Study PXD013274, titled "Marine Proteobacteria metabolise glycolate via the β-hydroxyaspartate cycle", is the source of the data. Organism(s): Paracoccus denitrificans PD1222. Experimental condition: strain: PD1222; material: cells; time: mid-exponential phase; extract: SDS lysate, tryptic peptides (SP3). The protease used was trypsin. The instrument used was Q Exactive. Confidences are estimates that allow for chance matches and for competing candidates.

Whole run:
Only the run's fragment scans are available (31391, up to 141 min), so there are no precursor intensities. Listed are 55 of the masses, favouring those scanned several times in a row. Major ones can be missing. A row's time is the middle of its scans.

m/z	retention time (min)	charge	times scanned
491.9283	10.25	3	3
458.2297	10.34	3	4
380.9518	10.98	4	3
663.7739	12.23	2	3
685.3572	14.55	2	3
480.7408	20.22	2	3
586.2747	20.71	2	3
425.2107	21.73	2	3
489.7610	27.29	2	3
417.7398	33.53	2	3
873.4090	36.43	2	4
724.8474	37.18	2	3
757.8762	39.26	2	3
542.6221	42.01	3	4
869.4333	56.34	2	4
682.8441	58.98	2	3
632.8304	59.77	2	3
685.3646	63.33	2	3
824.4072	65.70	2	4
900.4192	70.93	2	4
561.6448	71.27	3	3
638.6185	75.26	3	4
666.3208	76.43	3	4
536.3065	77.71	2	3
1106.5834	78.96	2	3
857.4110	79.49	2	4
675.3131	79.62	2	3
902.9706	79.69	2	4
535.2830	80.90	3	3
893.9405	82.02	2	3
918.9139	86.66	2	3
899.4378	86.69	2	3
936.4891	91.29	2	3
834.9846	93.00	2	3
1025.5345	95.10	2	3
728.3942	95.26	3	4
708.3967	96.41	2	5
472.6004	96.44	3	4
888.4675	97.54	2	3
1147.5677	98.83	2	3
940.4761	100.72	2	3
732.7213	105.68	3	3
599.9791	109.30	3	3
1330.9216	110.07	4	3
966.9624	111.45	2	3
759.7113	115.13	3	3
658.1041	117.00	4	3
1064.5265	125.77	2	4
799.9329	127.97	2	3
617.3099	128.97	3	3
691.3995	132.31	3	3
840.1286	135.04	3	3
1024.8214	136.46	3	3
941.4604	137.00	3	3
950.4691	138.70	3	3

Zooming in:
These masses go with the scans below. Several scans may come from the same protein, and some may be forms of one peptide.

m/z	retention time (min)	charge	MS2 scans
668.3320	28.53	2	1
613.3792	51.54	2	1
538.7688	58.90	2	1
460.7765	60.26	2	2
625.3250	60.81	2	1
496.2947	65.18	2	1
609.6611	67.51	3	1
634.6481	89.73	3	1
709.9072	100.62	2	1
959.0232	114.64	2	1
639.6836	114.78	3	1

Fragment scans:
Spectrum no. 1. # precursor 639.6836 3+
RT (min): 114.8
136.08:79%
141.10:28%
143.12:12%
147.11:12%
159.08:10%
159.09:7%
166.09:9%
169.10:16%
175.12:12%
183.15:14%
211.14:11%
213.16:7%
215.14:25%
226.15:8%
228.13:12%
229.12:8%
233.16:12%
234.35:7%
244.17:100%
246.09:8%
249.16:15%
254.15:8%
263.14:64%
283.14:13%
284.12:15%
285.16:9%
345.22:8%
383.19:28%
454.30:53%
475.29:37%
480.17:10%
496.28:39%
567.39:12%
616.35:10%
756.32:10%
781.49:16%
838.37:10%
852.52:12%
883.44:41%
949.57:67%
Proposed sequence: YINSYDVLPADVLPIPK - confident
Source protein: PTS system fructose subfamily IIA component (Pden_2849, A1B5Y9)
Fragment assignments:
| m/z | ion |
|---|---|
| 136.08 | immonium Y |
| 141.10 | int. PA-CO |
| 147.11 | y1 |
| 169.10 | int. PA |
| 183.15 | int. LP-CO |
| 211.14 | int. LP |
| 213.16 | int. VL |
| 226.15 | y2-H2O |
| 228.13 | int. IN |
| 244.17 | y2 |
| 249.16 | a2 |
| 284.12 | int. PAD |
| 383.19 | int. PADV |
| 454.30 | y4 |
| 475.29 | y9²⁺ |
| 480.17 | int. NSYD |
| 496.28 | int. PADVL |
| 567.39 | y5 |
| 756.32 | b6 |
| 781.49 | y7 |
| 838.37 | b7-NH3 |
| 852.52 | y8 |
| 949.57 | y9 |

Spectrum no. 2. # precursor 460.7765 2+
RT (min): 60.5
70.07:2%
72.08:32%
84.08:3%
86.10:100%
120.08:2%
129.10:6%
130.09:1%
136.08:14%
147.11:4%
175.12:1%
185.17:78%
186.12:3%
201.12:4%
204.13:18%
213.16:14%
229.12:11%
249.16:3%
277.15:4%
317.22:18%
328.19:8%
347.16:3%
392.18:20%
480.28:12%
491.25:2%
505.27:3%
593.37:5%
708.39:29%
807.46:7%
Proposed sequence: LVDIYLGK - confident
Source protein: fructose-bisphosphate aldolase (Pden_1920, A1B3C0)
Fragment assignments:
| m/z | ion |
|---|---|
| 72.08 | immonium V |
| 84.08 | immonium K-NH3 |
| 86.10 | immonium L/I |
| 129.10 | y1-H2O |
| 130.09 | y1-NH3 |
| 136.08 | immonium Y |
| 147.11 | y1 |
| 185.17 | a2 |
| 186.12 | y2-H2O |
| 201.12 | int. DI-CO |
| 204.13 | y2 |
| 213.16 | b2 |
| 229.12 | int. DI |
| 249.16 | int. IY-CO |
| 277.15 | int. IY |
| 317.22 | y3 |
| 328.19 | b3 |
| 392.18 | int. DIY |
| 480.28 | y4 |
| 491.25 | int. VDIY |
| 505.27 | int. DIYL |
| 593.37 | y5 |
| 708.39 | y6 |
| 807.46 | y7 |

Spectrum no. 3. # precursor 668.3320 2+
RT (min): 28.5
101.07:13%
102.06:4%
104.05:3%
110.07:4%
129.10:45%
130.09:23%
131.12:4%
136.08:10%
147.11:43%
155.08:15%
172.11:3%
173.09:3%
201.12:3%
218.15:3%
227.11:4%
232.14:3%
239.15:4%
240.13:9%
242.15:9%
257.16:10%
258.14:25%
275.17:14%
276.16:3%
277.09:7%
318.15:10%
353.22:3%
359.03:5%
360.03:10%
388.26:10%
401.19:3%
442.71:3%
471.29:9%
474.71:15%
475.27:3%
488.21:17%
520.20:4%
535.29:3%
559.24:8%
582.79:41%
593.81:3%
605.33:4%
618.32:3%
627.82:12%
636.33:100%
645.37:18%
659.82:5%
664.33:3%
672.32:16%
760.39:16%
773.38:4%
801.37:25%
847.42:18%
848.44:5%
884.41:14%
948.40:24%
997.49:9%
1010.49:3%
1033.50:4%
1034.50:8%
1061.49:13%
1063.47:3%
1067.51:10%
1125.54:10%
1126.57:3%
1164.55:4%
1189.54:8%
Proposed sequence: SREDALEM(ox)LQK - confident
Source protein: fructose-bisphosphate aldolase (Pden_1920, A1B3C0)
Fragment assignments:
| m/z | ion |
|---|---|
| 101.07 | immonium Q |
| 102.06 | immonium E |
| 104.05 | immonium M |
| 129.10 | y1-H2O |
| 130.09 | y1-NH3 |
| 147.11 | y1 |
| 227.11 | b2-NH3 |
| 257.16 | y2-H2O |
| 258.14 | y2-NH3 |
| 275.17 | y2 |
| 388.26 | y3 |
| 401.19 | b7²⁺ |
| 471.29 | y4-CH4SO |
| 474.71 | b8²⁺ |
| 488.21 | b4 |
| 535.29 | y4 |
| 559.24 | b5 |
| 636.33 | precursor-CH4SO²⁺ |
| 659.82 | precursor-NH3²⁺ |
| 664.33 | y5 |
| 672.32 | b6 |
| 760.39 | y6-NH3 |
| 773.38 | a7 |
| 801.37 | b7 |
| 848.44 | y7 |
| 884.41 | b8-CH4SO |
| 948.40 | b8 |
| 997.49 | b9-CH4SO |
| 1033.50 | a9 |
| 1061.49 | b9 |
| 1189.54 | b10 |

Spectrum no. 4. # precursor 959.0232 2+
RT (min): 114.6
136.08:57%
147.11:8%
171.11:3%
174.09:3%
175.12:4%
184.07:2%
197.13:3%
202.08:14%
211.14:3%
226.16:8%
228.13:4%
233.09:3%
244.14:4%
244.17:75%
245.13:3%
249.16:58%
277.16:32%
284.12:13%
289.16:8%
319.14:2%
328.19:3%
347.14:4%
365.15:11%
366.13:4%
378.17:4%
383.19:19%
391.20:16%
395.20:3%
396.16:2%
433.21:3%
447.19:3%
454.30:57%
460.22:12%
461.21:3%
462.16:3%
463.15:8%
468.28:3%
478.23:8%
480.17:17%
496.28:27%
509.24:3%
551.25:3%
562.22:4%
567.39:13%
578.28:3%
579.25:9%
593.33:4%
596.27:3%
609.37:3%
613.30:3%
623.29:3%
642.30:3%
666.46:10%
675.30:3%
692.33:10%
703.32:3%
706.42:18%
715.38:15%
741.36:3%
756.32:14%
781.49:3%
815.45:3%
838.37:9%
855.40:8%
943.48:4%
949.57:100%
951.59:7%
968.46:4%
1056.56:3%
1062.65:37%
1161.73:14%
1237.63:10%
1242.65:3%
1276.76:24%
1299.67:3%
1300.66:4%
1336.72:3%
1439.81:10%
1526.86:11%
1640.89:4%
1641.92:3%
Same neutral mass as scan 1, in a different charge state and at about the same time. Shared peaks include scan 1's b6, y1, y2, y4, y5, y7 and y9.
Proposed sequence: YINSYDVLPADVLPIPK - confident
Source protein: PTS system fructose subfamily IIA component (Pden_2849, A1B5Y9)
Fragment assignments:
| m/z | ion |
|---|---|
| 136.08 | immonium Y |
| 147.11 | y1 |
| 174.09 | int. NS-CO |
| 184.07 | int. NS-H2O |
| 202.08 | int. NS |
| 211.14 | int. LP |
| 226.16 | y2-H2O |
| 228.13 | int. IN |
| 244.17 | y2 |
| 249.16 | a2 |
| 277.16 | b2 |
| 284.12 | int. PAD |
| 328.19 | int. DVL |
| 347.14 | int. NSY-H2O |
| 365.15 | int. NSY |
| 366.13 | int. SYD |
| 378.17 | int. YDV |
| 383.19 | int. PADV |
| 391.20 | b3 |
| 454.30 | y4 |
| 460.22 | b4-H2O |
| 461.21 | b4-NH3 |
| 478.23 | b4 |
| 480.17 | int. NSYD |
| 496.28 | int. PADVL |
| 567.39 | y5 |
| 593.33 | int. PADVLP |
| 623.29 | b5-H2O |
| 666.46 | y6 |
| 756.32 | b6 |
| 781.49 | y7 |
| 838.37 | b7-NH3 |
| 855.40 | b7 |
| 949.57 | y9 |
| 968.46 | b8 |
| 1062.65 | y10 |
| 1161.73 | y11 |
| 1276.76 | y12 |
| 1439.81 | y13 |
| 1526.86 | y14 |
| 1640.89 | y15 |

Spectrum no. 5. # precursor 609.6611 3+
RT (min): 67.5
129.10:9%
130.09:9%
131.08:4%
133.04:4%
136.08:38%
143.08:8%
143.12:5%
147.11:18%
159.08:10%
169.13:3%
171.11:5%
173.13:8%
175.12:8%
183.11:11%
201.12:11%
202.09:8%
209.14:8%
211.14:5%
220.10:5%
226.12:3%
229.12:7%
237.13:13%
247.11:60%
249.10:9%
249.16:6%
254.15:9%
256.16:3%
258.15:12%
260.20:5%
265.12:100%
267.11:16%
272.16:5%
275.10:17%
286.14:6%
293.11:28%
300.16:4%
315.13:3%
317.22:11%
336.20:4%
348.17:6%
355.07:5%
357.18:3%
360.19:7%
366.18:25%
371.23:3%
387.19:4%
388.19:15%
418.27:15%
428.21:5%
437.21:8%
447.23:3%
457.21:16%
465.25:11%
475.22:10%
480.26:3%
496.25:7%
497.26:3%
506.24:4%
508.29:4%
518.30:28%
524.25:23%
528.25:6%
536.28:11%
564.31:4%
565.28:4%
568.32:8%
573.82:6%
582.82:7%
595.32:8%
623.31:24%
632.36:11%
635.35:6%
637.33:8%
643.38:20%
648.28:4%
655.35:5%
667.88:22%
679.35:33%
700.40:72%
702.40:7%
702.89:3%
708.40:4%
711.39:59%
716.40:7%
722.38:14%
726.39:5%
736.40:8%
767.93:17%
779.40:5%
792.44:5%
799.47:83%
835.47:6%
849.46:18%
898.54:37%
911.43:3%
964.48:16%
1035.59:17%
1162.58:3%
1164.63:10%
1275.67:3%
Proposed sequence: EYLSAVEHVVGPQTGIK - confident
Source protein: PTS system fructose subfamily IIA component (Pden_2849, A1B5Y9)
Fragment assignments:
| m/z | ion |
|---|---|
| 129.10 | y1-H2O |
| 130.09 | y1-NH3 |
| 131.08 | int. SA-CO |
| 136.08 | immonium Y |
| 143.12 | int. AV-CO |
| 147.11 | y1 |
| 159.08 | int. SA |
| 171.11 | int. AV |
| 201.12 | y4-NH3²⁺ |
| 209.14 | int. HV-CO |
| 226.12 | int. PQ |
| 229.12 | int. VE |
| 237.13 | int. HV |
| 249.10 | int. EH-H2O |
| 254.15 | int. VGP |
| 256.16 | int. VVG |
| 258.15 | int. SAV |
| 260.20 | y2 |
| 265.12 | a2 |
| 267.11 | int. EH |
| 272.16 | int. LSA |
| 275.10 | b2-H2O |
| 293.11 | b2 |
| 300.16 | int. AVE |
| 317.22 | y3 |
| 336.20 | int. HVV |
| 348.17 | int. VEH-H2O |
| 366.18 | int. VEH |
| 371.23 | int. LSAV |
| 387.19 | int. SAVE |
| 388.19 | b3-H2O |
| 418.27 | y4 |
| 465.25 | int. VEHV |
| 475.22 | b4-H2O |
| 518.30 | y10²⁺ |
| 573.82 | y11-H2O²⁺ |
| 582.82 | y11²⁺ |
| 632.36 | y12²⁺ |
| 643.38 | y6 |
| 667.88 | y13²⁺ |
| 700.40 | y7 |
| 711.39 | y14²⁺ |
| 767.93 | y15²⁺ |
| 799.47 | y8 |
| 849.46 | y16²⁺ |
| 898.54 | y9 |
| 911.43 | b8-H2O |
| 1035.59 | y10 |
| 1164.63 | y11 |
Apparently also in the isolation window: MPSFGQPATALASPQPAR (3+, m/z 609.65): y1 175.12, y5 568.32, b6 648.28, y6 655.35, y7 726.39

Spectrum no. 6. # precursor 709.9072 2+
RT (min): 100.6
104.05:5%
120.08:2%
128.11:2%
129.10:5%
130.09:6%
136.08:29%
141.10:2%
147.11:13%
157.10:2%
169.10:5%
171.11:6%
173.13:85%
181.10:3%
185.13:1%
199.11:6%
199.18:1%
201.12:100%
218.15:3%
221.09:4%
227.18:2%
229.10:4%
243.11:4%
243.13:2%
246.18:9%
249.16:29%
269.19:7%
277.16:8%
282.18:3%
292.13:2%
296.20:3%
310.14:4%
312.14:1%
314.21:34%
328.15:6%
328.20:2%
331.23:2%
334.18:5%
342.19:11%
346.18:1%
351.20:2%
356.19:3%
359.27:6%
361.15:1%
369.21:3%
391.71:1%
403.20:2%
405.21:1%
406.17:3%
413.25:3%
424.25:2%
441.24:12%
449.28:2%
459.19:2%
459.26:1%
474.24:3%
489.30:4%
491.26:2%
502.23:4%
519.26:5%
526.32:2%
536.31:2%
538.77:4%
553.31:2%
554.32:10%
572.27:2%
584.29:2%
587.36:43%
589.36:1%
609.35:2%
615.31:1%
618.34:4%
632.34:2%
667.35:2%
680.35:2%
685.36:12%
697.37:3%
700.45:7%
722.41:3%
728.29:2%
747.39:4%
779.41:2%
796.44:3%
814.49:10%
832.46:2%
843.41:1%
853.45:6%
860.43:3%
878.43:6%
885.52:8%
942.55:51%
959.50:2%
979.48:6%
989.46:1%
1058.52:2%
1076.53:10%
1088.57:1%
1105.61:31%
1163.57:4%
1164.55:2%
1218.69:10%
Proposed sequence: SILYGANLPMLVK - confident
Source protein: PTS system fructose subfamily IIA component (Pden_2849, A1B5Y9)
Fragment assignments:
| m/z | ion |
|---|---|
| 104.05 | immonium M |
| 129.10 | y1-H2O |
| 130.09 | y1-NH3 |
| 136.08 | immonium Y |
| 147.11 | y1 |
| 173.13 | a2 |
| 199.18 | int. IL-CO |
| 201.12 | b2 |
| 221.09 | int. YG |
| 227.18 | int. IL |
| 229.10 | int. PM |
| 243.11 | int. GAN |
| 246.18 | y2 |
| 249.16 | int. LY-CO |
| 277.16 | int. LY |
| 292.13 | int. YGA |
| 296.20 | b3-H2O |
| 314.21 | b3 |
| 334.18 | int. LYG |
| 342.19 | int. LPM |
| 359.27 | y3 |
| 405.21 | int. LYGA |
| 406.17 | int. YGAN |
| 459.26 | b4-H2O |
| 553.31 | y10²⁺ |
| 587.36 | y5 |
| 700.45 | y6 |
| 814.49 | y7 |
| 832.46 | b8 |
| 885.52 | y8 |
| 942.55 | y9 |
| 1088.57 | y10-NH3 |
| 1105.61 | y10 |
| 1218.69 | y11 |
Apparently also in the isolation window: PTEILMPALSPTMEEGTLAK (3+, m/z 710.37): b2 199.11, y2 218.15, b3 328.15, y3 331.23, y5 489.30, b5 554.32, y6 618.34, b6 685.36, y7 747.39, b8 853.45, y8 878.43, y9 979.48, y10 1076.53, y11 1163.57

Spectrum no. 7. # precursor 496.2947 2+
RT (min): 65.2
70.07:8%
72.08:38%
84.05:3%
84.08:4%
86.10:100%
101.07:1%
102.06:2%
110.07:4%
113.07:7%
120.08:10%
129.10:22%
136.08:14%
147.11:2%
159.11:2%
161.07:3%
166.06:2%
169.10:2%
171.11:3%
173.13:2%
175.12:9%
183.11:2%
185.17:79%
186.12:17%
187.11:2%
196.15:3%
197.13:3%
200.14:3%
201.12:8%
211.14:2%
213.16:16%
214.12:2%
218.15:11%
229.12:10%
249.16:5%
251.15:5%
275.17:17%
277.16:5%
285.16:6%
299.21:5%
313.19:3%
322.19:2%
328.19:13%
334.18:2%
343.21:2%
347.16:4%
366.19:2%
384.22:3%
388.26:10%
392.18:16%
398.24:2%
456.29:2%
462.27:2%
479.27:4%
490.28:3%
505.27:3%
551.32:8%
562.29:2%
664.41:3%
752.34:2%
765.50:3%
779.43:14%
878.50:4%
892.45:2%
Compared with scan 2, the neutral mass is about 71.04 Da heavier. The peaks in common include scan 2's b2 and b3. Moved by the same mass: that scan's y1 to 218.15 (y2 here), y2 to 275.17 (y3 here), y3 to 388.26 (y4 here), y4 to 551.32 (y5 here), y5 to 664.41 (y6 here).
Proposed sequence: LVDIYLGKA - confident
Source protein: fructose-bisphosphate aldolase (Pden_1920, A1B3C0)
Fragment assignments:
| m/z | ion |
|---|---|
| 72.08 | immonium V |
| 84.08 | immonium K-NH3 |
| 86.10 | immonium L/I |
| 136.08 | immonium Y |
| 171.11 | int. LG |
| 185.17 | a2 |
| 186.12 | int. GK |
| 200.14 | y2-H2O |
| 201.12 | y2-NH3 |
| 213.16 | b2 |
| 218.15 | y2 |
| 229.12 | int. DI |
| 249.16 | int. IY-CO |
| 275.17 | y3 |
| 277.16 | int. IY |
| 299.21 | int. LGK |
| 328.19 | b3 |
| 334.18 | int. YLG |
| 388.26 | y4 |
| 392.18 | int. DIY |
| 462.27 | int. YLGK |
| 505.27 | int. DIYL |
| 551.32 | y5 |
| 664.41 | y6 |
| 779.43 | y7 |
| 878.50 | y8 |

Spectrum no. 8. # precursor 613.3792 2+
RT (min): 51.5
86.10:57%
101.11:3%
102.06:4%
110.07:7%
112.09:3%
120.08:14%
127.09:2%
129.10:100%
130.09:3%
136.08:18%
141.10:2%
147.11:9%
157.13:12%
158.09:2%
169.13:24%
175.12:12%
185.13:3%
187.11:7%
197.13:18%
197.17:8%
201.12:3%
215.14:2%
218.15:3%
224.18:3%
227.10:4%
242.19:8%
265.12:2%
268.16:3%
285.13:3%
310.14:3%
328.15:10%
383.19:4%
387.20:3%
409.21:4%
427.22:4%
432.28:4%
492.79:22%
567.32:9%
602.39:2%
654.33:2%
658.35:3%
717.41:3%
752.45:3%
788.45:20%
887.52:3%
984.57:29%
Proposed sequence: KLPVADAVTLAK - confident
Source protein: PTS system fructose subfamily IIA component (Pden_2849, A1B5Y9)
Fragment assignments:
| m/z | ion |
|---|---|
| 86.10 | immonium L/I |
| 101.11 | a1 |
| 129.10 | y1-H2O |
| 130.09 | y1-NH3 |
| 147.11 | y1 |
| 201.12 | y2-NH3 |
| 218.15 | y2 |
| 224.18 | b2-H2O |
| 242.19 | b2 |
| 268.16 | int. PVA |
| 383.19 | int. PVAD |
| 432.28 | y4 |
| 492.79 | y10²⁺ |
| 602.39 | y6 |
| 717.41 | y7 |
| 788.45 | y8 |
| 887.52 | y9 |
| 984.57 | y10 |

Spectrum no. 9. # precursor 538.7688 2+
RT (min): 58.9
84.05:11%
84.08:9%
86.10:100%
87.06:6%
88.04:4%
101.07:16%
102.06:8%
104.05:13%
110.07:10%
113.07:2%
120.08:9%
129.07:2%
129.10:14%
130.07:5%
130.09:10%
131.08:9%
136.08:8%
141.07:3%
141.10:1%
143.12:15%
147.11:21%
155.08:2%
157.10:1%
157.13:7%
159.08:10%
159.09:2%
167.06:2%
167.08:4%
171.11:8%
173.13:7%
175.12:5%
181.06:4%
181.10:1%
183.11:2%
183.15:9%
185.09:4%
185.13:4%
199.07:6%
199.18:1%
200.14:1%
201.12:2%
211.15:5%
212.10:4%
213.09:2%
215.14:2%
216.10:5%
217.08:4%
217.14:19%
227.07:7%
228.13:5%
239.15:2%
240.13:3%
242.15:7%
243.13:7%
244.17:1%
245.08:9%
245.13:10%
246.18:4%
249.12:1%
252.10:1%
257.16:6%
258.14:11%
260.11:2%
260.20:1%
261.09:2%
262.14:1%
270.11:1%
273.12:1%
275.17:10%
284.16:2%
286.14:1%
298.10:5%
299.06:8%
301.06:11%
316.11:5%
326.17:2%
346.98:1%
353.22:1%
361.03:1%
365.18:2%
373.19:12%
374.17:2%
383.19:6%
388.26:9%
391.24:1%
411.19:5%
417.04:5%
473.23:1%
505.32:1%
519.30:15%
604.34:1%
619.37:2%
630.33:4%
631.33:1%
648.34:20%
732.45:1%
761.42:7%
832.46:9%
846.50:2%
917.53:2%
Relative to scan 3, this peptide measures about 259.13 Da lighter. Recurring here: scan 3's y1, y2 and y3.
Proposed sequence: EDALEMLQK - confident
Source protein: fructose-bisphosphate aldolase (Pden_1920, A1B3C0)
Fragment assignments:
| m/z | ion |
|---|---|
| 84.05 | immonium E-H2O |
| 84.08 | immonium K-NH3 |
| 86.10 | immonium L/I |
| 88.04 | immonium D |
| 101.07 | immonium Q |
| 102.06 | a1 |
| 104.05 | immonium M |
| 129.10 | y1-H2O |
| 130.09 | y1-NH3 |
| 147.11 | y1 |
| 157.13 | int. AL-CO |
| 185.13 | int. AL |
| 215.14 | int. LE-CO |
| 217.08 | a2 |
| 217.14 | int. ML-CO |
| 227.07 | b2-H2O |
| 242.15 | int. LQ |
| 243.13 | int. LE |
| 245.08 | b2 |
| 245.13 | int. ML |
| 257.16 | y2-H2O |
| 258.14 | y2-NH3 |
| 261.09 | int. EM |
| 275.17 | y2 |
| 298.10 | b3-H2O |
| 316.11 | b3 |
| 373.19 | int. MLQ |
| 374.17 | int. LEM |
| 388.26 | y3 |
| 411.19 | b4-H2O |
| 519.30 | y4 |
| 630.33 | y5-H2O |
| 648.34 | y5 |
| 761.42 | y6 |
| 832.46 | y7 |

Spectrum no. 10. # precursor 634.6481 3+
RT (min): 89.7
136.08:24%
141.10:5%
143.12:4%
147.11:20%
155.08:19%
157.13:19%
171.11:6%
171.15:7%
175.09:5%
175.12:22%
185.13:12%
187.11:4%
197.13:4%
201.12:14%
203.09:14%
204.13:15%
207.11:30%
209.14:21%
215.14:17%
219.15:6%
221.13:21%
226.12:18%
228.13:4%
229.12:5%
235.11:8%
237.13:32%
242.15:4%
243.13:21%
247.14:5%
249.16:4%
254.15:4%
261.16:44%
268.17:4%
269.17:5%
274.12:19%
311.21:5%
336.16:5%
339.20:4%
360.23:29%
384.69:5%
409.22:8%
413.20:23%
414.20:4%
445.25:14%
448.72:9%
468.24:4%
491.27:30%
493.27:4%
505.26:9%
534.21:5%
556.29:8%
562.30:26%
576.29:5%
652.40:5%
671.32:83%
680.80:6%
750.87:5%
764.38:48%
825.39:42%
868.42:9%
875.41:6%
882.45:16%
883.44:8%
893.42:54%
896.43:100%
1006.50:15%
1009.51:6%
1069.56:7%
Proposed sequence: HVTAFDPGAIEMAAMVGGK - confident
Source protein: 1,4-alpha-glucan branching enzyme GlgB (glgB, A1BAE8)
Fragment assignments:
| m/z | ion |
|---|---|
| 147.11 | y1 |
| 155.08 | int. PG |
| 157.13 | int. AI-CO |
| 175.09 | int. MA-CO |
| 185.13 | int. AI |
| 187.11 | y2-NH3 |
| 201.12 | int. VT |
| 203.09 | int. MA |
| 204.13 | y2 |
| 209.14 | a2 |
| 215.14 | int. IE-CO |
| 226.12 | int. PGA |
| 237.13 | b2 |
| 242.15 | int. GAI |
| 243.13 | int. IE |
| 261.16 | y3 |
| 274.12 | int. MAA |
| 336.16 | b6²⁺ |
| 339.20 | int. PGAI |
| 360.23 | y4 |
| 384.69 | b7²⁺ |
| 409.22 | b4 |
| 413.20 | b8²⁺ |
| 448.72 | b9²⁺ |
| 468.24 | int. PGAIE |
| 491.27 | y5 |
| 505.26 | b10²⁺ |
| 556.29 | b5 |
| 562.30 | y6 |
| 671.32 | b6 |
| 764.38 | y8 |
| 825.39 | b8 |
| 868.42 | a9 |
| 875.41 | y9-H2O |
| 893.42 | y9 |
| 896.43 | b9 |
| 1006.50 | y10 |
| 1009.51 | b10 |

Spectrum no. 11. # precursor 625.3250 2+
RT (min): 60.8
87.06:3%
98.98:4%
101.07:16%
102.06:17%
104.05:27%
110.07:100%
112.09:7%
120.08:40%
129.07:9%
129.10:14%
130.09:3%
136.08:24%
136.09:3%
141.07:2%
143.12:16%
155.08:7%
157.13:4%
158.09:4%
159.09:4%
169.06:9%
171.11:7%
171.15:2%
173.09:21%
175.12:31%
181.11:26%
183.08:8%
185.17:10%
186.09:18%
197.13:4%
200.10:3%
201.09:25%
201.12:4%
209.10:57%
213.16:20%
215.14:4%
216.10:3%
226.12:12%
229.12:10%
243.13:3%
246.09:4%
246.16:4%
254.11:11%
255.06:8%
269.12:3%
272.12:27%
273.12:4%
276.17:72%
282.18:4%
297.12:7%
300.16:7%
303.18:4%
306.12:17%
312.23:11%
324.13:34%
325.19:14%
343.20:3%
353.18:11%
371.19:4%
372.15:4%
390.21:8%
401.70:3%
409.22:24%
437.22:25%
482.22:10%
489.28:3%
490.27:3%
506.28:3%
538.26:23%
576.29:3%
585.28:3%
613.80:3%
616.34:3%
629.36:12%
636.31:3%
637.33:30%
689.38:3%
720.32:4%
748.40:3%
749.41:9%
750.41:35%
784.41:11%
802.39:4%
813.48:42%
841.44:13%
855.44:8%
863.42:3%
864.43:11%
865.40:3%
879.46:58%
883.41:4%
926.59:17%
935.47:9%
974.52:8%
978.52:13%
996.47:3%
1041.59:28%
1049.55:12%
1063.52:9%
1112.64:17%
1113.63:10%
Proposed sequence: EAAVELVEYAR - confident
Source protein: 1,4-alpha-glucan branching enzyme GlgB (glgB, A1BAE8)
Fragment assignments:
| m/z | ion |
|---|---|
| 102.06 | a1 |
| 112.09 | immonium R-NH3 |
| 136.08 | immonium Y |
| 158.09 | y1-NH3 |
| 173.09 | a2 |
| 175.12 | y1 |
| 183.08 | b2-H2O |
| 201.09 | b2 |
| 246.16 | y2 |
| 254.11 | b3-H2O |
| 272.12 | b3 |
| 300.16 | int. AVE |
| 343.20 | a4 |
| 353.18 | b4-H2O |
| 371.19 | b4 |
| 409.22 | y3 |
| 482.22 | b5-H2O |
| 538.26 | y4 |
| 637.33 | y5 |
| 750.41 | y6 |
| 879.46 | y7 |
| 978.52 | y8 |
Apparently also in the isolation window: HADLPILVDTR (2+, m/z 625.35): b2 209.10, y2 276.17, b3 324.13, b4 437.22, y4 490.27, y7 813.48, b9 974.52, y9 1041.59

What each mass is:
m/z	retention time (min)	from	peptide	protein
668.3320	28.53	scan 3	SREDALEM(ox)LQK	fructose-bisphosphate aldolase (A1B3C0)
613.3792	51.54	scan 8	KLPVADAVTLAK	PTS system fructose subfamily IIA component (A1B5Y9)
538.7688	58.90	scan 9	EDALEMLQK	fructose-bisphosphate aldolase (A1B3C0)
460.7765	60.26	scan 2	LVDIYLGK	fructose-bisphosphate aldolase (A1B3C0)
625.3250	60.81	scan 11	EAAVELVEYAR	glgB
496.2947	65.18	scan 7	LVDIYLGKA	fructose-bisphosphate aldolase (A1B3C0)
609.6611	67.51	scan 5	EYLSAVEHVVGPQTGIK	PTS system fructose subfamily IIA component (A1B5Y9)
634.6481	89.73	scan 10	HVTAFDPGAIEMAAMVGGK	glgB
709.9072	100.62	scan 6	SILYGANLPMLVK	PTS system fructose subfamily IIA component (A1B5Y9)
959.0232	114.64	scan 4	YINSYDVLPADVLPIPK	PTS system fructose subfamily IIA component (A1B5Y9)
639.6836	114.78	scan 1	YINSYDVLPADVLPIPK	PTS system fructose subfamily IIA component (A1B5Y9)

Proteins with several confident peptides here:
- Scans 1, 4, 5, 6 and 8: 4 peptides of PTS system fructose subfamily IIA component (Pden_2849, A1B5Y9). These scans cover residues 15-31, 86-98, 104-115 and 121-137 of its 141 residues.
- Scans 2, 3, 7 and 9: 4 peptides of fructose-bisphosphate aldolase (Pden_1920, A1B3C0). These scans cover residues 290-309 of its 309 residues.
- Scans 10 and 11: 2 peptides of 1,4-alpha-glucan branching enzyme GlgB (glgB, A1BAE8). These scans cover residues 40-58 and 270-280 of its 731 residues.